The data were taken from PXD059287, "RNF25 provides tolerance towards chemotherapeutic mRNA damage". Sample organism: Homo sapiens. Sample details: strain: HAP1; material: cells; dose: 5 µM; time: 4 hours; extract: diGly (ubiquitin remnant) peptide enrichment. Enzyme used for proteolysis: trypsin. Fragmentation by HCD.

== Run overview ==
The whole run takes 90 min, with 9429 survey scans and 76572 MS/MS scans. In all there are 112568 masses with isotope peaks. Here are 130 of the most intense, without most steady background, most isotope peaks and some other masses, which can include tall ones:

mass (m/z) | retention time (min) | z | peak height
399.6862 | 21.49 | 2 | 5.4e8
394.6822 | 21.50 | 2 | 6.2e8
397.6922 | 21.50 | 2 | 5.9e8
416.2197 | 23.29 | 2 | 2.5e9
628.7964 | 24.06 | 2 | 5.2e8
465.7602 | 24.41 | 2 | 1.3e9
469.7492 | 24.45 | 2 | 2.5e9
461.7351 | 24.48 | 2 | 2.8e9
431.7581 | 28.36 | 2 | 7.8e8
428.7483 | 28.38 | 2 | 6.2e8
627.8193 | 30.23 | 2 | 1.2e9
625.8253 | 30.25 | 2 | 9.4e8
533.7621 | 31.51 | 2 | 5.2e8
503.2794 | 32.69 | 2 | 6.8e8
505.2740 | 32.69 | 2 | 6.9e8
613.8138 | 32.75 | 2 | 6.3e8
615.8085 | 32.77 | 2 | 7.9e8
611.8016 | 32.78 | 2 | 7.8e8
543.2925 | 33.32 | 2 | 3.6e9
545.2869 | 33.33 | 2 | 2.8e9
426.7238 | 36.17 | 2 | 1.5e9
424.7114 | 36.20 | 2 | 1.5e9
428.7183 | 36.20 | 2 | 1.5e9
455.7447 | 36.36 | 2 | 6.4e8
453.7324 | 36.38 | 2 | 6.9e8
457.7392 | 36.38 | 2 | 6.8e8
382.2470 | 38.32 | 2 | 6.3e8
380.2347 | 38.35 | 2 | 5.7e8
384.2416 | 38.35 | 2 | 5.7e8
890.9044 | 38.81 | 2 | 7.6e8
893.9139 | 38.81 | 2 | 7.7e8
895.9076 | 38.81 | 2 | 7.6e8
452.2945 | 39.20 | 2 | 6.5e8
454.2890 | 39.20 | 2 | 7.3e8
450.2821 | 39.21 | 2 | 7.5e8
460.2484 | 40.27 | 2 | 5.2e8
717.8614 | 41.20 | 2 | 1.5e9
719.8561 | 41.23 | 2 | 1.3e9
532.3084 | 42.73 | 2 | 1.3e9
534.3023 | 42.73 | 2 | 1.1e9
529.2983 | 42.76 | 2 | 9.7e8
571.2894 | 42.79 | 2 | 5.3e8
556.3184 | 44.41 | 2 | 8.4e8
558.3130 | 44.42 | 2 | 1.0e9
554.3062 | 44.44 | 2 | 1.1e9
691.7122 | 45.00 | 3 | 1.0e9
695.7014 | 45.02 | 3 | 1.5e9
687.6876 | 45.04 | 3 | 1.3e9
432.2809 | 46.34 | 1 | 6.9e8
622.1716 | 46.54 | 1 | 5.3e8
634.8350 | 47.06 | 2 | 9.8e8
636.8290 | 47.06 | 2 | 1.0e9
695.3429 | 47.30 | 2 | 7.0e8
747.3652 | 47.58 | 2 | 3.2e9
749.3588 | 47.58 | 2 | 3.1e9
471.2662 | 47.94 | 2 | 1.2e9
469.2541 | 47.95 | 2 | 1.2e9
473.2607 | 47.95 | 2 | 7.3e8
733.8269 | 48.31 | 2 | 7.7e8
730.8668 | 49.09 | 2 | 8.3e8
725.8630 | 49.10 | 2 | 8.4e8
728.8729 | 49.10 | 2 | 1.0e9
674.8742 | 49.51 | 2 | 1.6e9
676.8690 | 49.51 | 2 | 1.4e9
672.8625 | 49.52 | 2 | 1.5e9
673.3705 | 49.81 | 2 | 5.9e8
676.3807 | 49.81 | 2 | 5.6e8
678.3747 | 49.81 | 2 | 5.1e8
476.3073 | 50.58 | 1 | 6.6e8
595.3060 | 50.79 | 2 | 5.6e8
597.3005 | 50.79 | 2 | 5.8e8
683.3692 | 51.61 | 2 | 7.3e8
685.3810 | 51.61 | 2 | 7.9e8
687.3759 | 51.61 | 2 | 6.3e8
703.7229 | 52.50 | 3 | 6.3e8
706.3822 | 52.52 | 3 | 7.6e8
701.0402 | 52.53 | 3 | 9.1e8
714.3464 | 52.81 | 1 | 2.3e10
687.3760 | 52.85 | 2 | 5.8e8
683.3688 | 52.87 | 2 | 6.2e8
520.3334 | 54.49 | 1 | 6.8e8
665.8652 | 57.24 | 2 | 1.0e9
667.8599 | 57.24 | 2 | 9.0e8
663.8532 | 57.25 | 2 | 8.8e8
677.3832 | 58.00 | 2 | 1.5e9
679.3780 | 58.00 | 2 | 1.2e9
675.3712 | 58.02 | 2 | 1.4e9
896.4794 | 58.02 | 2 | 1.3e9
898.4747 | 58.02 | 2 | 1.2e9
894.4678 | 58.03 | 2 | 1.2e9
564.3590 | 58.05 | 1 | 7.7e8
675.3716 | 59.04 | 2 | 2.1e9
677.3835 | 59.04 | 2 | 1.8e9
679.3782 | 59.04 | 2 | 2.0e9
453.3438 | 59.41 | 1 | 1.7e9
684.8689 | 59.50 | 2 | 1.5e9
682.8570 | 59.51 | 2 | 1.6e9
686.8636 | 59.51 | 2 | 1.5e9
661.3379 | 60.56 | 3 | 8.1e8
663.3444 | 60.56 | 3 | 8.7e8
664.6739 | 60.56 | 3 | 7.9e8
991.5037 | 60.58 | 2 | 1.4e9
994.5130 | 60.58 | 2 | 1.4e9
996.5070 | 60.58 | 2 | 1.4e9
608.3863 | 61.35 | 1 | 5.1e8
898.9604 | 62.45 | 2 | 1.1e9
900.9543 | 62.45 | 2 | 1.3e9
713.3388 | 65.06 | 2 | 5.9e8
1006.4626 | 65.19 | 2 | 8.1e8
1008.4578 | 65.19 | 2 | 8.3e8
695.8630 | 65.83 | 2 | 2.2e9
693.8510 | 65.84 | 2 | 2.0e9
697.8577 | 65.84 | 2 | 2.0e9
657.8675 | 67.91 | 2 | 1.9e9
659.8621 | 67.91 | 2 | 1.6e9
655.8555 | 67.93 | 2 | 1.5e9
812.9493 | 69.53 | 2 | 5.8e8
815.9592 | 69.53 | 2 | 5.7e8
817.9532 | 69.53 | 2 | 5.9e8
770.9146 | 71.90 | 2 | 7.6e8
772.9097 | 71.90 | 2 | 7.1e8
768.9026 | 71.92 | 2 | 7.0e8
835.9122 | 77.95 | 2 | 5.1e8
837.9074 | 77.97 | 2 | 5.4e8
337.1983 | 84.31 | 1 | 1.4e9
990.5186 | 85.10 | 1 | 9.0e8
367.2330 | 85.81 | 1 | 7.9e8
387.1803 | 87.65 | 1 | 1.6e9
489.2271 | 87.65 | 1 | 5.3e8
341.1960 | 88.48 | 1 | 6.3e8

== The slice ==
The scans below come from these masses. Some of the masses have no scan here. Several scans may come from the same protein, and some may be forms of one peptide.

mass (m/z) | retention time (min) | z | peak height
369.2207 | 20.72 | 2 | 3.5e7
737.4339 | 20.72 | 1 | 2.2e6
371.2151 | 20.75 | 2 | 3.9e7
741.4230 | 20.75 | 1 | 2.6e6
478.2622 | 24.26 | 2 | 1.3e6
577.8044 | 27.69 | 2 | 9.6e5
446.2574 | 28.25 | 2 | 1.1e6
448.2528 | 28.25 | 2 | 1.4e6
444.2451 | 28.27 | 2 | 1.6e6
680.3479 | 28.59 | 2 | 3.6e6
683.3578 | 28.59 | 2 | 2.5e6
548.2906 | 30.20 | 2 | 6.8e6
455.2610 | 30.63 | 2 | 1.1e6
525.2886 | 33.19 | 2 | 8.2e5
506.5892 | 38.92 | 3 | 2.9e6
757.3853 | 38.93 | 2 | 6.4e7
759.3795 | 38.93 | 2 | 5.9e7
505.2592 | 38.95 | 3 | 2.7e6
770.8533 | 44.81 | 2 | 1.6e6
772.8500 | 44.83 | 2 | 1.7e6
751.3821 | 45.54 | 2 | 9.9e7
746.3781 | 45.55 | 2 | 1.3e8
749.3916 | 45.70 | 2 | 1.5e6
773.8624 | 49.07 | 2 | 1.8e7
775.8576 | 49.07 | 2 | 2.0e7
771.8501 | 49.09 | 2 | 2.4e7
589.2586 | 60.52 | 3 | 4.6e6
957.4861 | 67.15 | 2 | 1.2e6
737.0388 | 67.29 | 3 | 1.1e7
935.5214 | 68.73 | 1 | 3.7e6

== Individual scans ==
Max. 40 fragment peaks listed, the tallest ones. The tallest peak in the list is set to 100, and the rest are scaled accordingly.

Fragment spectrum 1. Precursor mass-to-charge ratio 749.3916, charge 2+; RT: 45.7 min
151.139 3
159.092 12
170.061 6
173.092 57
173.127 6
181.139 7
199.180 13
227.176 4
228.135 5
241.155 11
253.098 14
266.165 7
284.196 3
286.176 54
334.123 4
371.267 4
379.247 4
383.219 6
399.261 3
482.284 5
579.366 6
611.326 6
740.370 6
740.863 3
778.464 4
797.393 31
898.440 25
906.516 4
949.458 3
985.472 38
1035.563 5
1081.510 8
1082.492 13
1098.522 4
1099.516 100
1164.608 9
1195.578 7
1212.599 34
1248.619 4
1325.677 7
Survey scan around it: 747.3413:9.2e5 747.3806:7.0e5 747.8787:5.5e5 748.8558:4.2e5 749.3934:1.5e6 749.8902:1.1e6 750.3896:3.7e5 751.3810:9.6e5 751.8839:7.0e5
Interpretation: TALINSTGEEVAMR(+6.02)
How sure: 99%
Fragment ions:
- 181.139: y(1)
- 383.219: y(3)
- 482.284: y(4)
- 611.326: y(5)
- 740.370: y(6)
- 797.393: y(7)
- 898.440: y(8)
- 985.472: y(9)
- 1099.516: y(10)
- 1212.599: y(11)
- 1325.677: y(12)
- 173.092: b(2)
- 286.176: b(3)
- 399.261: b(4)
- 1081.510: y(10)-18
- 1082.492: y(10)-17
- 1195.578: y(11)-17
- 371.267: a(4)
- 199.180: int(LI-28)
- 227.176: int(LI)
- 228.135: int(IN)

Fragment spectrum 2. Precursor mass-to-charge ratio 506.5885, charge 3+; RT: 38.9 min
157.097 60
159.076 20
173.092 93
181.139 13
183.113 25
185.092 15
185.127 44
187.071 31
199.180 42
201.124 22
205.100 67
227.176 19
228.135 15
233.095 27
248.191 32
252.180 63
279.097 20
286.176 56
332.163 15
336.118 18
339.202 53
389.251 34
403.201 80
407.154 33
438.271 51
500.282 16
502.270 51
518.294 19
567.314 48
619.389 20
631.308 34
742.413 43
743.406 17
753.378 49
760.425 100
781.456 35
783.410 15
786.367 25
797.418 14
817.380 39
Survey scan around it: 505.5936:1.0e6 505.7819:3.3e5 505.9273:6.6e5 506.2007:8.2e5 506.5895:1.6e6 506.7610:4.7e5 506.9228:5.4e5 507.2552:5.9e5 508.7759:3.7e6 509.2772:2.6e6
Compared with scan 1, the neutral mass is about 19.98 Da heavier. The peaks in common include scan 1's b(2) and b(3). Moved by the same mass: that scan's y(3) to 403.201, y(4) to 502.270, y(5) to 631.308, y(7) to 817.380.
Interpretation: TALINSTGEEVAM(+15.99)R(+10.01)
How sure: 99%
Fragment ions:
- 185.127: y(1)
- 332.163: y(2)
- 403.201: y(3)
- 502.270: y(4)
- 631.308: y(5)
- 817.380: y(7)
- 173.092: b(2)
- 286.176: b(3)
- 339.202: y(3)-64
- 438.271: y(4)-64
- 567.314: y(5)-64
- 753.378: y(7)-64

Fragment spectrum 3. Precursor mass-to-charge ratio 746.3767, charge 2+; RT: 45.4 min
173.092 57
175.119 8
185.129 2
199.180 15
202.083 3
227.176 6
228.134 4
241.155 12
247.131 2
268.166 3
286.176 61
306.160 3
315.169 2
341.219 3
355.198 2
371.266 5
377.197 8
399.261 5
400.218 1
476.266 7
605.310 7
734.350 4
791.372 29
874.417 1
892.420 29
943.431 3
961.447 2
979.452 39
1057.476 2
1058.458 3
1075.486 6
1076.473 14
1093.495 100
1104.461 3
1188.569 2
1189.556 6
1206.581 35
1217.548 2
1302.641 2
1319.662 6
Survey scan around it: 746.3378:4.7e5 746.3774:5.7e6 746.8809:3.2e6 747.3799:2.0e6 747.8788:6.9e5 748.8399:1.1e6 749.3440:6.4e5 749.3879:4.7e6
Relative to scan 1, the neutral mass is about 6.03 Da lighter. Recurring here: scan 1's b(2), b(3) and b(4). Moved by the same mass: scan 1's y(3) to 377.197, y(4) to 476.266, y(5) to 605.310, y(6) to 734.350, y(7) to 791.372.
Interpretation: TALINSTGEEVAMR
How sure: 99%
Fragment ions:
- 175.119: y(1)
- 306.160: y(2)
- 377.197: y(3)
- 476.266: y(4)
- 605.310: y(5)
- 734.350: y(6)
- 791.372: y(7)
- 892.420: y(8)
- 979.452: y(9)
- 1093.495: y(10)
- 1206.581: y(11)
- 1319.662: y(12)
- 173.092: b(2)
- 286.176: b(3)
- 399.261: b(4)
- 874.417: y(8)-18
- 961.447: y(9)-18
- 1075.486: y(10)-18
- 1076.473: y(10)-17
- 1188.569: y(11)-18
- 1189.556: y(11)-17
- 1302.641: y(12)-17
- 268.166: b(3)-18
- 371.266: a(4)
- 185.129: int(AL)
- 199.180: int(LI-28)
- 202.083: int(NS)
- 227.176: int(LI)
- 228.134: int(IN)
- 315.169: int(INS)
- 341.219: int(LIN)

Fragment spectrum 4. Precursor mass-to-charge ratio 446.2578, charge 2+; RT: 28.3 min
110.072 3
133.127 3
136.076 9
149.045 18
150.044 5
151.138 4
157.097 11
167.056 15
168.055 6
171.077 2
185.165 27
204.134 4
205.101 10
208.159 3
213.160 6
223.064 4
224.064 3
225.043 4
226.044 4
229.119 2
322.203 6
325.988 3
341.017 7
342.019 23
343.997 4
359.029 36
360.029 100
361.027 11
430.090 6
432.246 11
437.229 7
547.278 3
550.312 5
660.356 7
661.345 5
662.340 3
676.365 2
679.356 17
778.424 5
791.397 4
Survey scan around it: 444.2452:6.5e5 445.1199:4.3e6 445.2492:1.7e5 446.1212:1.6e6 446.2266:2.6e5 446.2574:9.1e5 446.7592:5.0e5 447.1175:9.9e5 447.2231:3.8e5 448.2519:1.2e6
Interpretation: LVEIDNGK(+4.03)
How sure: 99%
Fragment ions:
- 151.138: y(1)
- 208.159: y(2)
- 322.203: y(3)
- 437.229: y(4)
- 550.312: y(5)
- 679.356: y(6)
- 778.424: y(7)
- 213.160: b(2)
- 133.127: y(1)-18
- 661.345: y(6)-18
- 185.165: a(2)

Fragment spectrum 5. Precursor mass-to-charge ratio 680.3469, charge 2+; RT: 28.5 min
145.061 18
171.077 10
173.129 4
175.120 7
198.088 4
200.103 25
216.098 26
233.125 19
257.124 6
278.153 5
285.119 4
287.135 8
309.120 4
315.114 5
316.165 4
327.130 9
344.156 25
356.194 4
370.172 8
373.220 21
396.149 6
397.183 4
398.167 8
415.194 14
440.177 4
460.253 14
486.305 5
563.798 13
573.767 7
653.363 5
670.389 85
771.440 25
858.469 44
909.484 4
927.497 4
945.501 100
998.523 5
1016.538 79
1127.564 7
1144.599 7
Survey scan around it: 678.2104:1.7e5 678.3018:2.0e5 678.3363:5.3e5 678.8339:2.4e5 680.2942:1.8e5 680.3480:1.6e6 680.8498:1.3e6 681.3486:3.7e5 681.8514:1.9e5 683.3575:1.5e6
Interpretation: SGAQASSTPLSPTR
How sure: 99%
Fragment ions:
- 175.120: y(1)
- 373.220: y(3)
- 460.253: y(4)
- 670.389: y(6)
- 771.440: y(7)
- 858.469: y(8)
- 945.501: y(9)
- 1016.538: y(10)
- 1144.599: y(11)
- 145.061: b(2)
- 216.098: b(3)
- 344.156: b(4)
- 415.194: b(5)
- 356.194: y(3)-17
- 653.363: y(6)-17
- 927.497: y(9)-18
- 998.523: y(10)-18
- 1127.564: y(11)-17
- 563.798: y(11)-18^2
- 198.088: b(3)-18
- 327.130: b(4)-17
- 397.183: b(5)-18
- 398.167: b(5)-17
- 200.103: int(AQ)
- 257.124: int(GAQ)
- 287.135: int(QAS)

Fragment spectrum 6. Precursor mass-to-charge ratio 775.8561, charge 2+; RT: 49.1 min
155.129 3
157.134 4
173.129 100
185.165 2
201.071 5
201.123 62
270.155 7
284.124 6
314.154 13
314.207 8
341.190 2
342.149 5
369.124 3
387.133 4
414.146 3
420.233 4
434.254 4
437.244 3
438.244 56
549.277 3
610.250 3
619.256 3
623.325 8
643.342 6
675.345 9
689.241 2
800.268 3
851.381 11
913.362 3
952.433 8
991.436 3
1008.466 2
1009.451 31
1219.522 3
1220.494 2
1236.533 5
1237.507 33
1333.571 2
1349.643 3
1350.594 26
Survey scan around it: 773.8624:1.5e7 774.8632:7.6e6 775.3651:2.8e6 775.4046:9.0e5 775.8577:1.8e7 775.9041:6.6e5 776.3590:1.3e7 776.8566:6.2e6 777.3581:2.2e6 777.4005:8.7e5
Interpretation: TVLC[+125.0477]GTC[+125.0477]GQPADK[+8.0142]
How sure: 90%
Fragment ions:
- 155.129: y(1)
- 270.155: y(2)
- 341.190: y(3)
- 438.244: y(4)
- 623.325: y(6)
- 851.381: y(7)
- 952.433: y(8)
- 1009.451: y(9)
- 1237.507: y(10)
- 619.256: y(10)^2
- 1350.594: y(11)
- 201.123: b(2)
- 314.207: b(3)
- 420.233: y(4)-18
- 549.277: y(5)-17
- 991.436: y(9)-18
- 1220.494: y(10)-17
- 610.250: y(10)-18^2
- 1333.571: y(11)-17
- 173.129: a(2)
- 284.124: int(PAD)
- 314.154: int(LC[+125.0477]-28)
- 342.149: int(LC[+125.0477])
- 369.124: int(C[+125.0477]GT-18)
- 387.133: int(C[+125.0477]GT)
- 414.146: int(C[+125.0477]GQ)

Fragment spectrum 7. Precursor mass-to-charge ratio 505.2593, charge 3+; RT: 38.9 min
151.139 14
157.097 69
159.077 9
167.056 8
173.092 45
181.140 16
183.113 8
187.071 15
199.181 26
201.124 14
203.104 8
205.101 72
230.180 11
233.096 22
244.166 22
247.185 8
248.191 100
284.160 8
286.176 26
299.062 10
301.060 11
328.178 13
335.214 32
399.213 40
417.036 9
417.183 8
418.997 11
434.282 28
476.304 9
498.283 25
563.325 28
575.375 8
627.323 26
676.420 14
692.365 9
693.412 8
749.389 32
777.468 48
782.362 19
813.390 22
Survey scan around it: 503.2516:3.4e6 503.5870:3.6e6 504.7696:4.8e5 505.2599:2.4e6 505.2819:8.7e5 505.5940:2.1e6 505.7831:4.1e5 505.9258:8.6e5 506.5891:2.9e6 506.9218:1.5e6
Against scan 1, this peptide measures about 15.99 Da heavier. Shared peaks include scan 1's b(2), b(3) and y(1). Shifted by that mass: that scan's y(3) to 399.213, y(4) to 498.283, y(5) to 627.323, y(7) to 813.390.
Interpretation: TALINSTGEEVAM(+15.99)R(+6.02)
How sure: 99%
Fragment ions:
- 181.140: y(1)
- 328.178: y(2)
- 399.213: y(3)
- 498.283: y(4)
- 627.323: y(5)
- 813.390: y(7)
- 173.092: b(2)
- 286.176: b(3)
- 335.214: y(3)-64
- 434.282: y(4)-64
- 563.325: y(5)-64
- 692.365: y(6)-64
- 749.389: y(7)-64

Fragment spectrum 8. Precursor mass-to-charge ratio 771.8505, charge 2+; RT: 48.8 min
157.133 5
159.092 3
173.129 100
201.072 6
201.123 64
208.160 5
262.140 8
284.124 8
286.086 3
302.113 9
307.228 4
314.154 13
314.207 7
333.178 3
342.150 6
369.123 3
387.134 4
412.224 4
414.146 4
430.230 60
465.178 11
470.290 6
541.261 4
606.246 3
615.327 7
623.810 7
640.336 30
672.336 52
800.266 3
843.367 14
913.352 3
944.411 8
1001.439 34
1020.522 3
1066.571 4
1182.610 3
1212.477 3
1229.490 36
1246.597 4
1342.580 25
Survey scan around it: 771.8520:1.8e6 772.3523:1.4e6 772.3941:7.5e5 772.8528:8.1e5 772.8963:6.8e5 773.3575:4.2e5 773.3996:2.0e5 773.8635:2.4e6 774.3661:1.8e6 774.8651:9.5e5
Compared with scan 6, this peptide measures about 8.01 Da lighter. Shared peaks include that scan's b(2) and b(3). Shifted by that mass: that scan's y(2) to 262.140, y(3) to 333.178, y(4) to 430.230, y(7) to 843.367, y(8) to 944.411.
Interpretation: TVLC[+125.0477]GTC[+125.0477]GQPADK
How sure: 90%
Fragment ions:
- 262.140: y(2)
- 333.178: y(3)
- 430.230: y(4)
- 843.367: y(7)
- 944.411: y(8)
- 1001.439: y(9)
- 1229.490: y(10)
- 1342.580: y(11)
- 201.123: b(2)
- 314.207: b(3)
- 412.224: y(4)-18
- 541.261: y(5)-17
- 1212.477: y(10)-17
- 606.246: y(10)-18^2
- 173.129: a(2)
- 284.124: int(PAD)
- 286.086: int(C[+125.0477]G)
- 314.154: int(LC[+125.0477]-28)
- 342.150: int(LC[+125.0477])
- 369.123: int(C[+125.0477]GT-18)
- 387.134: int(C[+125.0477]GT)
- 414.146: int(C[+125.0477]GQ)

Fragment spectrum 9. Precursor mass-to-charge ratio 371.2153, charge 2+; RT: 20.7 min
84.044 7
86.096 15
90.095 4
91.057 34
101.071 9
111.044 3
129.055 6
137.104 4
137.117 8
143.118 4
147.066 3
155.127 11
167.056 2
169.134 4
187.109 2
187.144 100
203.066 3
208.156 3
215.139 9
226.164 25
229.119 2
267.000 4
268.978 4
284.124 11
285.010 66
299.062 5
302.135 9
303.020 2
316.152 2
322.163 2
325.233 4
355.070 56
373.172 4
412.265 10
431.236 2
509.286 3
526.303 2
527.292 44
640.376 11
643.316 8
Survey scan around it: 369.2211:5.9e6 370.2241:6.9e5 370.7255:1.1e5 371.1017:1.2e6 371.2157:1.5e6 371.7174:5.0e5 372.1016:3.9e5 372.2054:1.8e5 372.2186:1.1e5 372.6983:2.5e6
Interpretation: TLDSVAK(+8.01)
How sure: 99%
Fragment ions:
- 155.127: y(1)
- 226.164: y(2)
- 325.233: y(3)
- 412.265: y(4)
- 527.292: y(5)
- 640.376: y(6)
- 215.139: b(2)
- 137.117: y(1)-18
- 509.286: y(5)-18
- 187.144: a(2)
- 187.109: int(SV)
- 203.066: int(DS)
- 229.119: int(LD)
- 284.124: int(DSV-18)
- 302.135: int(DSV)
- 316.152: int(LDS)
- 373.172: int(DSVA)
- 86.096: immonium L/I

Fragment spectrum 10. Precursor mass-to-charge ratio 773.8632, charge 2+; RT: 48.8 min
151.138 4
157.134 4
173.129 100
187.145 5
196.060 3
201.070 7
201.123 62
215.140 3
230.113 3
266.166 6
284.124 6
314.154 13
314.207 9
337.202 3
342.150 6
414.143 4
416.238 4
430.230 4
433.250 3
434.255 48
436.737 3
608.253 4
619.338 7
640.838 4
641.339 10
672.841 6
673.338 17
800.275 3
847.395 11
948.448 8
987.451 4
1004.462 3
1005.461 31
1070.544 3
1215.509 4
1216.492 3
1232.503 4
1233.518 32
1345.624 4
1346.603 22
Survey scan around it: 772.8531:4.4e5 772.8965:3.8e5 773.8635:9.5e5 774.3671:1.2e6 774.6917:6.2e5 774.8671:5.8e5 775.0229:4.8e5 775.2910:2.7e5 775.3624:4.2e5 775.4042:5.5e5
Relative to scan 8, the neutral mass is about 4.03 Da heavier. Recurring here: scan 8's b(2) and b(3). Moved by the same mass: scan 8's y(2) to 266.166, y(3) to 337.202, y(4) to 434.255, y(7) to 847.395, y(8) to 948.448.
Interpretation: TVLC[+125.0477]GTC[+125.0477]GQPADK[+4.0251]
How sure: 90%
Fragment ions:
- 151.138: y(1)
- 266.166: y(2)
- 337.202: y(3)
- 434.255: y(4)
- 619.338: y(6)
- 847.395: y(7)
- 948.448: y(8)
- 1005.461: y(9)
- 1233.518: y(10)
- 1346.603: y(11)
- 201.123: b(2)
- 314.207: b(3)
- 987.451: y(9)-18
- 1215.509: y(10)-18
- 1216.492: y(10)-17
- 608.253: y(10)-18^2
- 173.129: a(2)
- 284.124: int(PAD)
- 314.154: int(LC[+125.0477]-28)
- 342.150: int(LC[+125.0477])
- 414.143: int(C[+125.0477]GQ)

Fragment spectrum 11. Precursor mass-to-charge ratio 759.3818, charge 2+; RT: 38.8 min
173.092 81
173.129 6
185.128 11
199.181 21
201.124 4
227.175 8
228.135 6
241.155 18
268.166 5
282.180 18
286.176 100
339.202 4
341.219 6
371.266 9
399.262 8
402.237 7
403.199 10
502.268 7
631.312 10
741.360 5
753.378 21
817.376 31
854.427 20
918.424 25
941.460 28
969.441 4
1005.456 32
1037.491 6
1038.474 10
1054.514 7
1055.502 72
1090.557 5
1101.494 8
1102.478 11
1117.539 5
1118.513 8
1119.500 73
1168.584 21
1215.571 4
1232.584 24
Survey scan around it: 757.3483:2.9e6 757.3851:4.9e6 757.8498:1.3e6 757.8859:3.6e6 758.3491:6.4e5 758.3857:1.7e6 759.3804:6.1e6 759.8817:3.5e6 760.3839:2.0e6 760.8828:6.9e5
The same neutral mass as scan 2, at another charge and at about the same time. Shared peaks include scan 2's b(2), b(3), y(1), y(3), y(4), y(5) and y(7).
Interpretation: TALINSTGEEVAM(+15.99)R(+10.01)
How sure: 99%
Fragment ions:
- 185.128: y(1)
- 403.199: y(3)
- 502.268: y(4)
- 631.312: y(5)
- 817.376: y(7)
- 918.424: y(8)
- 1005.456: y(9)
- 1119.500: y(10)
- 1232.584: y(11)
- 173.092: b(2)
- 286.176: b(3)
- 399.262: b(4)
- 339.202: y(3)-64
- 753.378: y(7)-64
- 854.427: y(8)-64
- 941.460: y(9)-64
- 1055.502: y(10)-64
- 1101.494: y(10)-18
- 1102.478: y(10)-17
- 268.166: b(3)-18
- 1168.584: b(12)-18
- 371.266: a(4)
- 199.181: int(LI-28)
- 227.175: int(LI)
- 228.135: int(IN)
- 341.219: int(LIN)

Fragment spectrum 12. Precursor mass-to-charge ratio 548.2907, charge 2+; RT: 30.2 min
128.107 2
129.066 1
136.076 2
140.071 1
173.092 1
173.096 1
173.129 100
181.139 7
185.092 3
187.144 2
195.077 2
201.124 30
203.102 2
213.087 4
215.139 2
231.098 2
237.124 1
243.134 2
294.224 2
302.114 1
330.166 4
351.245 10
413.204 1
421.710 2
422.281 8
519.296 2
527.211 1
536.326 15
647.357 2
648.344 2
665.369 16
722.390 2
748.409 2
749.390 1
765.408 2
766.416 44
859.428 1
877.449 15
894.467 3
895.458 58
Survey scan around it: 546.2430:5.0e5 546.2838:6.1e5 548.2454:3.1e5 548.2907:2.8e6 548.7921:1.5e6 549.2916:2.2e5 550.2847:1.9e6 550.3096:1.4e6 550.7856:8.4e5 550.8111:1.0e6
Interpretation: SLETENAGLR(+6.02)
How sure: 99%
Fragment ions:
- 181.139: y(1)
- 294.224: y(2)
- 351.245: y(3)
- 422.281: y(4)
- 536.326: y(5)
- 665.369: y(6)
- 766.416: y(7)
- 895.458: y(8)
- 201.124: b(2)
- 330.166: b(3)
- 519.296: y(5)-17
- 647.357: y(6)-18
- 648.344: y(6)-17
- 748.409: y(7)-18
- 749.390: y(7)-17
- 877.449: y(8)-18
- 413.204: b(4)-18
- 173.129: a(2)
- 129.066: int(AG)
- 203.102: int(ET-28)
- 213.087: int(ET-18)
- 215.139: int(LE-28)
- 231.098: int(ET)
- 243.134: int(LE)

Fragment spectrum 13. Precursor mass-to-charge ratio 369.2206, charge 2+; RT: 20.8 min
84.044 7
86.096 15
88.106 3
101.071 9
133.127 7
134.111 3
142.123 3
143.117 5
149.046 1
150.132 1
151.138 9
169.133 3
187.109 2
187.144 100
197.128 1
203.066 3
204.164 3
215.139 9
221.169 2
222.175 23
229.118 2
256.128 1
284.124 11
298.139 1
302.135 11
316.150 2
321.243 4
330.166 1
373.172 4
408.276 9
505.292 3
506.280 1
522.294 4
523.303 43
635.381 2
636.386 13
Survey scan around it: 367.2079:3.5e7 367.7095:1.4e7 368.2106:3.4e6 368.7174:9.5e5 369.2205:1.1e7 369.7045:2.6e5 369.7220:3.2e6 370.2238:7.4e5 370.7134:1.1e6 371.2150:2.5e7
Relative to scan 9, this peptide measures about 3.99 Da lighter. The peaks in common include scan 9's b(2). Shifted by that mass: that scan's y(1) to 151.138, y(2) to 222.175, y(3) to 321.243, y(4) to 408.276, y(5) to 523.303.
Interpretation: TLDSVAK(+4.03)
How sure: 99%
Fragment ions:
- 151.138: y(1)
- 222.175: y(2)
- 321.243: y(3)
- 408.276: y(4)
- 523.303: y(5)
- 636.386: y(6)
- 215.139: b(2)
- 330.166: b(3)
- 133.127: y(1)-18
- 134.111: y(1)-17
- 204.164: y(2)-18
- 505.292: y(5)-18
- 506.280: y(5)-17
- 197.128: b(2)-18
- 187.144: a(2)
- 187.109: int(SV)
- 203.066: int(DS)
- 229.118: int(LD)
- 284.124: int(DSV-18)
- 298.139: int(LDS-18)
- 302.135: int(DSV)
- 316.150: int(LDS)
- 373.172: int(DSVA)
- 86.096: immonium L/I

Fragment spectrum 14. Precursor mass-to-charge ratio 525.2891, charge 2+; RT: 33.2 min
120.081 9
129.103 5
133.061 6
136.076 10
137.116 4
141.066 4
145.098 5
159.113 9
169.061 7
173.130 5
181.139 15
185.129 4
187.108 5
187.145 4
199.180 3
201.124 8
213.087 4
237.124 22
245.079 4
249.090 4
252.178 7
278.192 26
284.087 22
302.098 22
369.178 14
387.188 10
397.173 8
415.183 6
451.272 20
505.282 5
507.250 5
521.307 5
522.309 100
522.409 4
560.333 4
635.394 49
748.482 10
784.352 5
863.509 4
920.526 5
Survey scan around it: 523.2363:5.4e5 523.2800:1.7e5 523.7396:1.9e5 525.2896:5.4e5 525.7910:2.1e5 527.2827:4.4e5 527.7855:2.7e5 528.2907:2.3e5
Interpretation: EGDLIAAQAR(+6.02)
How sure: 99%
Fragment ions:
- 181.139: y(1)
- 252.178: y(2)
- 451.272: y(4)
- 522.309: y(5)
- 635.394: y(6)
- 748.482: y(7)
- 863.509: y(8)
- 920.526: y(9)
- 302.098: b(3)
- 415.183: b(4)
- 505.282: y(5)-17
- 169.061: b(2)-18
- 284.087: b(3)-18
- 397.173: b(4)-18
- 387.188: a(4)
- 185.129: int(IA)

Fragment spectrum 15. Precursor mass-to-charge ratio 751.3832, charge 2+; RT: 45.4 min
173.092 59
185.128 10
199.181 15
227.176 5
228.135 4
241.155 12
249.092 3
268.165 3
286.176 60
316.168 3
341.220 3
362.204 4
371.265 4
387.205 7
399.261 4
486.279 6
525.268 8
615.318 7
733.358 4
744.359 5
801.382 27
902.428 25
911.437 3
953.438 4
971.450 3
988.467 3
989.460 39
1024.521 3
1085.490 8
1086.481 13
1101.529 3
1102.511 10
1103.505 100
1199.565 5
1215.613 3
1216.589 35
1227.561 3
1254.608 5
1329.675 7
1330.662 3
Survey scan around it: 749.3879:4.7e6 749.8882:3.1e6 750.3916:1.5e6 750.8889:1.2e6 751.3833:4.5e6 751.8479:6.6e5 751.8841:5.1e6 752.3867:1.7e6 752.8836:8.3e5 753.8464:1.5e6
Relative to scan 3, the neutral mass is about 10.01 Da heavier. The peaks in common include that scan's b(2), b(3) and b(4). Moved by the same mass: scan 3's y(1) to 185.128, y(2) to 316.168, y(3) to 387.205, y(4) to 486.279, y(5) to 615.318.
Interpretation: TALINSTGEEVAMR(+10.01)
How sure: 99%
Fragment ions:
- 185.128: y(1)
- 316.168: y(2)
- 387.205: y(3)
- 486.279: y(4)
- 615.318: y(5)
- 744.359: y(6)
- 801.382: y(7)
- 902.428: y(8)
- 989.460: y(9)
- 1103.505: y(10)
- 1216.589: y(11)
- 1329.675: y(12)
- 173.092: b(2)
- 286.176: b(3)
- 399.261: b(4)
- 971.450: y(9)-18
- 1085.490: y(10)-18
- 1086.481: y(10)-17
- 1199.565: y(11)-17
- 268.165: b(3)-18
- 371.265: a(4)
- 199.181: int(LI-28)
- 227.176: int(LI)
- 228.135: int(IN)
- 341.220: int(LIN)

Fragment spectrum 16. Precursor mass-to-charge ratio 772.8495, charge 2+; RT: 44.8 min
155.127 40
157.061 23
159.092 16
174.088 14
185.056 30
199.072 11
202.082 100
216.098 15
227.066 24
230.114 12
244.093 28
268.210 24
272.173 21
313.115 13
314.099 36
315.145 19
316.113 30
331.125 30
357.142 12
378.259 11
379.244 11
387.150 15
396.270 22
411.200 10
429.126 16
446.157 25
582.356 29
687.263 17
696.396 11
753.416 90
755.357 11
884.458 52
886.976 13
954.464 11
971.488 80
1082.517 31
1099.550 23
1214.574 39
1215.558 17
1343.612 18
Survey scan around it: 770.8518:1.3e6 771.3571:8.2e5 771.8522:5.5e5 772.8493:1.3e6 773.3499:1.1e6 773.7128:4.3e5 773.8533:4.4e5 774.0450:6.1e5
Interpretation: SNEDQSMGNWQIK(+8.01)
How sure: 99%
Fragment ions:
- 155.127: y(1)
- 268.210: y(2)
- 396.270: y(3)
- 582.356: y(4)
- 696.396: y(5)
- 753.416: y(6)
- 884.458: y(7)
- 971.488: y(8)
- 1099.550: y(9)
- 1214.574: y(10)
- 1343.612: y(11)
- 202.082: b(2)
- 331.125: b(3)
- 446.157: b(4)
- 378.259: y(3)-18
- 379.244: y(3)-17
- 954.464: y(8)-17
- 1082.517: y(9)-17
- 185.056: b(2)-17
- 313.115: b(3)-18
- 314.099: b(3)-17
- 429.126: b(4)-17
- 174.088: a(2)
- 216.098: int(QS)
- 244.093: int(NE)
- 315.145: int(WQ)
- 159.092: immonium W

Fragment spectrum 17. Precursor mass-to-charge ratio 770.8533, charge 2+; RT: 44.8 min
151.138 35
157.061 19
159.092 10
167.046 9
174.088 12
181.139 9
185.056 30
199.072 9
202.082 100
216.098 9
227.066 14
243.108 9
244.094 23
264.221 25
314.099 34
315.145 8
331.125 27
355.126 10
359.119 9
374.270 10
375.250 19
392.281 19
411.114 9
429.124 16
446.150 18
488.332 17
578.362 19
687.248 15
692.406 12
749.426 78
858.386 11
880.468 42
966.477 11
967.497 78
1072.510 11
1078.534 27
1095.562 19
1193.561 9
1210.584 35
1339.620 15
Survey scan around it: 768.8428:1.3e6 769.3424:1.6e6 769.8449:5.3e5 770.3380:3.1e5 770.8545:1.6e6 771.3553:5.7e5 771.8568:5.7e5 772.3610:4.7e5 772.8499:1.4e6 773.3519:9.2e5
Compared with scan 16, this peptide measures about 3.99 Da lighter. Shared peaks include scan 16's b(2), b(3) and b(4). Moved by the same mass: scan 16's y(1) to 151.138, y(2) to 264.221, y(3) to 392.281, y(4) to 578.362, y(5) to 692.406.
Interpretation: SNEDQSMGNWQIK(+4.03)
How sure: 99%
Fragment ions:
- 151.138: y(1)
- 264.221: y(2)
- 392.281: y(3)
- 578.362: y(4)
- 692.406: y(5)
- 749.426: y(6)
- 880.468: y(7)
- 967.497: y(8)
- 1095.562: y(9)
- 1210.584: y(10)
- 1339.620: y(11)
- 202.082: b(2)
- 331.125: b(3)
- 446.150: b(4)
- 374.270: y(3)-18
- 375.250: y(3)-17
- 1078.534: y(9)-17
- 1193.561: y(10)-17
- 185.056: b(2)-17
- 314.099: b(3)-17
- 429.124: b(4)-17
- 174.088: a(2)
- 216.098: int(QS)
- 244.094: int(NE)
- 315.145: int(WQ)
- 359.119: int(NED)
- 159.092: immonium W

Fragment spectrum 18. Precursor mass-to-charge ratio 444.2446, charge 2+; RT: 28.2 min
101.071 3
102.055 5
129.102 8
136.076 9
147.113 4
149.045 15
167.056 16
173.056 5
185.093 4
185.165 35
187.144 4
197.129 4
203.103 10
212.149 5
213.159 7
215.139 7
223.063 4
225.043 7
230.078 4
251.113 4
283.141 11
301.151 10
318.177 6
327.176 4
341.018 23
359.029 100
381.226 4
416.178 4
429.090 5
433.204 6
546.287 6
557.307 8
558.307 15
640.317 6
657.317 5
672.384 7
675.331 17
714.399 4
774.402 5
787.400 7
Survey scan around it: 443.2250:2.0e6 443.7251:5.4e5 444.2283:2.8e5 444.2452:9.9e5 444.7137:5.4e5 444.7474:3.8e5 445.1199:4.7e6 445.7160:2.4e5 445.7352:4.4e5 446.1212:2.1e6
Compared with scan 4, the neutral mass is about 4.03 Da lighter. Shared peaks include scan 4's b(2). Shifted by that mass: scan 4's y(1) to 147.113, y(3) to 318.177, y(4) to 433.204, y(5) to 546.287, y(6) to 675.331.
Interpretation: LVEIDNGK
How sure: 99%
Fragment ions:
- 147.113: y(1)
- 318.177: y(3)
- 433.204: y(4)
- 546.287: y(5)
- 675.331: y(6)
- 774.402: y(7)
- 213.159: b(2)
- 129.102: y(1)-18
- 301.151: y(3)-17
- 416.178: y(4)-17
- 657.317: y(6)-18
- 185.165: a(2)
- 102.055: immonium E

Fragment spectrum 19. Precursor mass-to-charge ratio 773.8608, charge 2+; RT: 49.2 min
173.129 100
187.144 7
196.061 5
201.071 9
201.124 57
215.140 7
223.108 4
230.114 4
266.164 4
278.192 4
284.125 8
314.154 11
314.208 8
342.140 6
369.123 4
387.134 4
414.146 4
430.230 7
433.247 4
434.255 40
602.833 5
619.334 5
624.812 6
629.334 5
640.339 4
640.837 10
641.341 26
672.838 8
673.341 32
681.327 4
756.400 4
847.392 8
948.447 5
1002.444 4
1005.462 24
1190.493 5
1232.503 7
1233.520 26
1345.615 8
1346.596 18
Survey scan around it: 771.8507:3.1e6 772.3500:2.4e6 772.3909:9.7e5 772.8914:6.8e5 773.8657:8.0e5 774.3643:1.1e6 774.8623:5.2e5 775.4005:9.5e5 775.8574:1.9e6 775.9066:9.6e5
The same precursor as scan 10 and at about the same time. Recurring here: scan 10's y(2), y(4), y(6), y(7), y(8), y(9), y(10) and y(11).
Interpretation: TVLC[+125.0477]GTC[+125.0477]GQPADK[+4.0251]
How sure: 90%
Fragment ions:
- 266.164: y(2)
- 434.255: y(4)
- 619.334: y(6)
- 847.392: y(7)
- 948.447: y(8)
- 1005.462: y(9)
- 1233.520: y(10)
- 1346.596: y(11)
- 201.124: b(2)
- 314.208: b(3)
- 173.129: a(2)
- 284.125: int(PAD)
- 369.123: int(C[+125.0477]GT-18)
- 387.134: int(C[+125.0477]GT)
- 414.146: int(C[+125.0477]GQ)

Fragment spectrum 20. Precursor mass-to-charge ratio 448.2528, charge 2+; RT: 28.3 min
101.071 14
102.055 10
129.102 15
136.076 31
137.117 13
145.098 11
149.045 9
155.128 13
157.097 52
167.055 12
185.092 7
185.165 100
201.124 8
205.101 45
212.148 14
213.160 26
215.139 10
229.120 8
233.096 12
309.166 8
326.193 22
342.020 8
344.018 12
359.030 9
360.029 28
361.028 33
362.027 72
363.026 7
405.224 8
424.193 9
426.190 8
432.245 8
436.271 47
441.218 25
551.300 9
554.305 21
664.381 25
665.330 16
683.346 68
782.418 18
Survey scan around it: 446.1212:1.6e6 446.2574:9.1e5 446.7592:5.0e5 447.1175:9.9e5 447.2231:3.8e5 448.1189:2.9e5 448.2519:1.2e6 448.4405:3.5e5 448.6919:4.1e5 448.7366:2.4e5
Compared with scan 18, this peptide measures about 8.02 Da heavier. Shared peaks include that scan's b(2). Shifted by that mass: that scan's y(1) to 155.128, y(3) to 326.193, y(4) to 441.218, y(5) to 554.305, y(6) to 683.346.
Interpretation: LVEIDNGK(+8.01)
How sure: 99%
Fragment ions:
- 155.128: y(1)
- 212.148: y(2)
- 326.193: y(3)
- 441.218: y(4)
- 554.305: y(5)
- 683.346: y(6)
- 782.418: y(7)
- 213.160: b(2)
- 137.117: y(1)-18
- 309.166: y(3)-17
- 424.193: y(4)-17
- 665.330: y(6)-18
- 185.165: a(2)
- 102.055: immonium E

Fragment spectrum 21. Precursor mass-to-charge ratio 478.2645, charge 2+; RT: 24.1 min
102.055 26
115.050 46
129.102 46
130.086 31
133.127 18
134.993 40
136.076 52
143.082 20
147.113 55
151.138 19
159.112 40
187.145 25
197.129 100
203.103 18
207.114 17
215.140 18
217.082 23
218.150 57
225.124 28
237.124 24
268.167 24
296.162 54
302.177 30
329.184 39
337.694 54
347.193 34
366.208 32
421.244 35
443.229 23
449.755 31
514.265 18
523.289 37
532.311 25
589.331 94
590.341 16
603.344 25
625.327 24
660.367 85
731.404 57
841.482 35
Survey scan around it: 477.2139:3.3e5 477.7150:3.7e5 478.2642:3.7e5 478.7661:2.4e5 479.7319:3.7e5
Interpretation: (-17.03)-QLAAK(+114.04)EAK
How sure: 99%
Fragment ions:
- 147.113: y(1)
- 218.150: y(2)
- 347.193: y(3)
- 589.331: y(4)
- 660.367: y(5)
- 731.404: y(6)
- 366.208: y(6)^2
- 225.124: b(2)
- 296.162: b(3)
- 129.102: y(1)-18
- 130.086: y(1)-17
- 329.184: y(3)-18
- 207.114: b(2)-18
- 197.129: a(2)
- 268.167: a(3)
- 143.082: int(AA)
- 443.229: int(AK(+114.04)E)
- 514.265: int(AAK(+114.04)E)
- 102.055: immonium E

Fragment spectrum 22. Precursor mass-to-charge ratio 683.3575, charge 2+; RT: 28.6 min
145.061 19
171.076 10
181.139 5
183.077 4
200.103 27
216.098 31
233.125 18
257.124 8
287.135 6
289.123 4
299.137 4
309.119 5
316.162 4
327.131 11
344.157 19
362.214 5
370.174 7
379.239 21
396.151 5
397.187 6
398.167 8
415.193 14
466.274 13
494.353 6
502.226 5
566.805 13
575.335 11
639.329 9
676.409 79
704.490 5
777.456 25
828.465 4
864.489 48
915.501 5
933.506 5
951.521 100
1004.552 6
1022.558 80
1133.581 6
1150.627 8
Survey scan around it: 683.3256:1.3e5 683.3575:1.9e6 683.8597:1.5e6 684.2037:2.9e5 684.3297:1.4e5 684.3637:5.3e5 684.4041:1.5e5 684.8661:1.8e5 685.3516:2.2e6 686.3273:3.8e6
Compared with scan 5, this peptide measures about 6.02 Da heavier. Shared peaks include scan 5's b(2), b(3), b(4) and b(5). Shifted by that mass: scan 5's y(1) to 181.139, y(3) to 379.239, y(4) to 466.274, y(6) to 676.409, y(7) to 777.456.
Interpretation: SGAQASSTPLSPTR(+6.02)
How sure: 99%
Fragment ions:
- 181.139: y(1)
- 379.239: y(3)
- 466.274: y(4)
- 676.409: y(6)
- 777.456: y(7)
- 864.489: y(8)
- 951.521: y(9)
- 1022.558: y(10)
- 1150.627: y(11)
- 145.061: b(2)
- 216.098: b(3)
- 344.157: b(4)
- 415.193: b(5)
- 502.226: b(6)
- 362.214: y(3)-17
- 933.506: y(9)-18
- 1004.552: y(10)-18
- 1133.581: y(11)-17
- 566.805: y(11)-18^2
- 327.131: b(4)-17
- 397.187: b(5)-18
- 398.167: b(5)-17
- 316.162: a(4)
- 200.103: int(AQ)
- 257.124: int(GAQ)
- 287.135: int(QAS)

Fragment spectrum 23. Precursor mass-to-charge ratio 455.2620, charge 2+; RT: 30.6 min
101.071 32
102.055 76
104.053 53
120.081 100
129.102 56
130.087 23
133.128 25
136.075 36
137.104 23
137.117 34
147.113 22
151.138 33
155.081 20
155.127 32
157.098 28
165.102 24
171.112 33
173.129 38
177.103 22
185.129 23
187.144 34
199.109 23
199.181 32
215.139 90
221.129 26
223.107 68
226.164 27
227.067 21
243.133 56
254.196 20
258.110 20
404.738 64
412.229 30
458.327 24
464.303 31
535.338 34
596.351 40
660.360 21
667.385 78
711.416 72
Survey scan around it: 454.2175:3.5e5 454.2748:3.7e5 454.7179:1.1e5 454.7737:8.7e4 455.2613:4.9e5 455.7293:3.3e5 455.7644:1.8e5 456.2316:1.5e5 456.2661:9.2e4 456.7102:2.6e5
Interpretation: LEAALGEAK(+8.01)
How sure: 99%
Fragment ions:
- 155.127: y(1)
- 226.164: y(2)
- 412.229: y(4)
- 596.351: y(6)
- 667.385: y(7)
- 243.133: b(2)
- 137.117: y(1)-18
- 215.139: a(2)
- 258.110: int(GEA)
- 102.055: immonium E

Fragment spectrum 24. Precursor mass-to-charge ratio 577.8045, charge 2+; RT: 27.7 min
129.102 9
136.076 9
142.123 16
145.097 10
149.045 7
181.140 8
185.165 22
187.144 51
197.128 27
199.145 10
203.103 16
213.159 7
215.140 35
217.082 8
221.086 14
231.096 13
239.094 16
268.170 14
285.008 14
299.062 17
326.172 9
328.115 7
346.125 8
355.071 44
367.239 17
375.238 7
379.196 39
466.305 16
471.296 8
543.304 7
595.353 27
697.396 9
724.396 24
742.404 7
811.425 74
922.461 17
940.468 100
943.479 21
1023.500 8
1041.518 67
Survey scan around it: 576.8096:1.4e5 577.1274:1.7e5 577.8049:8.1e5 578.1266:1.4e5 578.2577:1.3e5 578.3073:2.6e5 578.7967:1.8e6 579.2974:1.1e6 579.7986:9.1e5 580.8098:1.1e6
Interpretation: ITESEEVVSR(+6.02)
How sure: 99%
Fragment ions:
- 181.140: y(1)
- 268.170: y(2)
- 367.239: y(3)
- 466.305: y(4)
- 595.353: y(5)
- 724.396: y(6)
- 811.425: y(7)
- 940.468: y(8)
- 1041.518: y(9)
- 215.140: b(2)
- 922.461: y(8)-18
- 1023.500: y(9)-18
- 197.128: b(2)-18
- 326.172: b(3)-18
- 187.144: a(2)
- 199.145: int(VV)
- 203.103: int(TE-28)
- 217.082: int(ES)
- 231.096: int(TE)
- 328.115: int(ESE-18)
- 346.125: int(ESE)

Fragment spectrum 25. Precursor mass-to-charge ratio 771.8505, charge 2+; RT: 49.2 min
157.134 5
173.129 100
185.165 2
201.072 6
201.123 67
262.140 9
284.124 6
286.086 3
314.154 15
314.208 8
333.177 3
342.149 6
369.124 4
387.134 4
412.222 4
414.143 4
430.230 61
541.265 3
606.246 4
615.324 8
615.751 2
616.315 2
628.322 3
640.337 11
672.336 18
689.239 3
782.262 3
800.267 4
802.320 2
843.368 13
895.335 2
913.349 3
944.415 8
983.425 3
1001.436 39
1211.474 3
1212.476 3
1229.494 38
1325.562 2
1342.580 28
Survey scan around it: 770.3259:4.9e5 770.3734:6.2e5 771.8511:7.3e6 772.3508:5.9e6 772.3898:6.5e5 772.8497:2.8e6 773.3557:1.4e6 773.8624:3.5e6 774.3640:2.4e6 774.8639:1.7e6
Same precursor as scan 8 and at about the same time. The peaks in common include scan 8's y(2), y(3), y(4), y(7), y(8), y(9), y(10) and y(11).
Interpretation: TVLC[+125.0477]GTC[+125.0477]GQPADK
How sure: 90%
Fragment ions:
- 262.140: y(2)
- 333.177: y(3)
- 430.230: y(4)
- 843.368: y(7)
- 944.415: y(8)
- 1001.436: y(9)
- 1229.494: y(10)
- 1342.580: y(11)
- 201.123: b(2)
- 314.208: b(3)
- 412.222: y(4)-18
- 541.265: y(5)-17
- 983.425: y(9)-18
- 1211.474: y(10)-18
- 1212.476: y(10)-17
- 606.246: y(10)-18^2
- 1325.562: y(11)-17
- 173.129: a(2)
- 284.124: int(PAD)
- 286.086: int(C[+125.0477]G)
- 314.154: int(LC[+125.0477]-28)
- 342.149: int(LC[+125.0477])
- 369.124: int(C[+125.0477]GT-18)
- 387.134: int(C[+125.0477]GT)
- 414.143: int(C[+125.0477]GQ)

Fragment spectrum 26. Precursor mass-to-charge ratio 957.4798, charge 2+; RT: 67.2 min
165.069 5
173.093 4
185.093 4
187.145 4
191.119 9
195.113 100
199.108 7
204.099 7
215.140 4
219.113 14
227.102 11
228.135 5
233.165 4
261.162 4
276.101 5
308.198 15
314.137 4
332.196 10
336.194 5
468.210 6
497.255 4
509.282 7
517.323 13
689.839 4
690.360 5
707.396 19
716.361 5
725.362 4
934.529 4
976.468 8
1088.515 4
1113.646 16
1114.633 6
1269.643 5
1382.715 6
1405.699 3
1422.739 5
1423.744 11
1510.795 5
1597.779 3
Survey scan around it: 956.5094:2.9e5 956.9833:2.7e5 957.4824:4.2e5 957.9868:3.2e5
Interpretation: M(+15.99)QQQLDEYQELLDIK(+4.03)
How sure: 65%
Fragment ions:
- 1269.643: y(10)
- 1382.715: y(11)
- 1510.795: y(12)
- 276.101: b(2)

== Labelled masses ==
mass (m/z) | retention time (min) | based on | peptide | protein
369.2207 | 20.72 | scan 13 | TLDSVAK(+4.03) | LMNA
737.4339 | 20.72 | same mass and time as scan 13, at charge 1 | TLDSVAK(+4.03) | LMNA
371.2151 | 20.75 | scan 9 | TLDSVAK(+8.01) | LMNA
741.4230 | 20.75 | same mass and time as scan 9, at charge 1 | TLDSVAK(+8.01) | LMNA
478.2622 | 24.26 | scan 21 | (-17.03)-QLAAK(+114.04)EAK | LMNA
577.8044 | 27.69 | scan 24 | ITESEEVVSR(+6.02) | LMNA
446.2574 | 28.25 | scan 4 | LVEIDNGK(+4.03) | LMNA
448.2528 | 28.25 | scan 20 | LVEIDNGK(+8.01) | LMNA
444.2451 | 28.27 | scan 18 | LVEIDNGK | LMNA
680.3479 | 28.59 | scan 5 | SGAQASSTPLSPTR | LMNA
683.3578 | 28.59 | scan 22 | SGAQASSTPLSPTR(+6.02) | LMNA
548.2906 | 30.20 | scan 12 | SLETENAGLR(+6.02) | LMNA
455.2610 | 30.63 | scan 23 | LEAALGEAK(+8.01) | LMNA
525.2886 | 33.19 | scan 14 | EGDLIAAQAR(+6.02) | LMNA
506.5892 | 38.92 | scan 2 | TALINSTGEEVAM(+15.99)R(+10.01) | LMNA
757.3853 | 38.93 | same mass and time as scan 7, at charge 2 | TALINSTGEEVAM(+15.99)R(+6.02) | LMNA
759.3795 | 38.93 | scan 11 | TALINSTGEEVAM(+15.99)R(+10.01) | LMNA
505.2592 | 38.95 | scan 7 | TALINSTGEEVAM(+15.99)R(+6.02) | LMNA
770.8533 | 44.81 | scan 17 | SNEDQSMGNWQIK(+4.03) | LMNA
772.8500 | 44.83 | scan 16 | SNEDQSMGNWQIK(+8.01) | LMNA
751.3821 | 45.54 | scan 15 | TALINSTGEEVAMR(+10.01) | LMNA
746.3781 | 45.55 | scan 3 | TALINSTGEEVAMR | LMNA
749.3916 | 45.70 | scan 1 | TALINSTGEEVAMR(+6.02) | LMNA
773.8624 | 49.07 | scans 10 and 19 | TVLC[+125.0477]GTC[+125.0477]GQPADK[+4.0251] | LMNA
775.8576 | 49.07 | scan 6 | TVLC[+125.0477]GTC[+125.0477]GQPADK[+8.0142] | LMNA
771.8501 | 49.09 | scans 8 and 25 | TVLC[+125.0477]GTC[+125.0477]GQPADK | LMNA
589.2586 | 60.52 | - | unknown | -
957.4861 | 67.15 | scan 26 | M(+15.99)QQQLDEYQELLDIK(+4.03) (uncertain) | LMNA, if the peptide is right
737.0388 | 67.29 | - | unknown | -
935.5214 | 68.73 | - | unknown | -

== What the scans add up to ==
- Scans 1, 2, 3, 4, 5, 6, 7, 8, 9, 10, 11, 12, 13, 14, 15, 16, 17, 18, 19, 20, 21, 22, 23, 24 and 25: 11 peptides of Prelamin-A/C (LMNA, P02545). These scans cover residues 12-25, 51-60, 63-72, 91-97, 124-133, 172-180, 226-233, 312-319, 458-470, 528-541 and 585-597 of its 664 residues. Scan 26 may belong here too.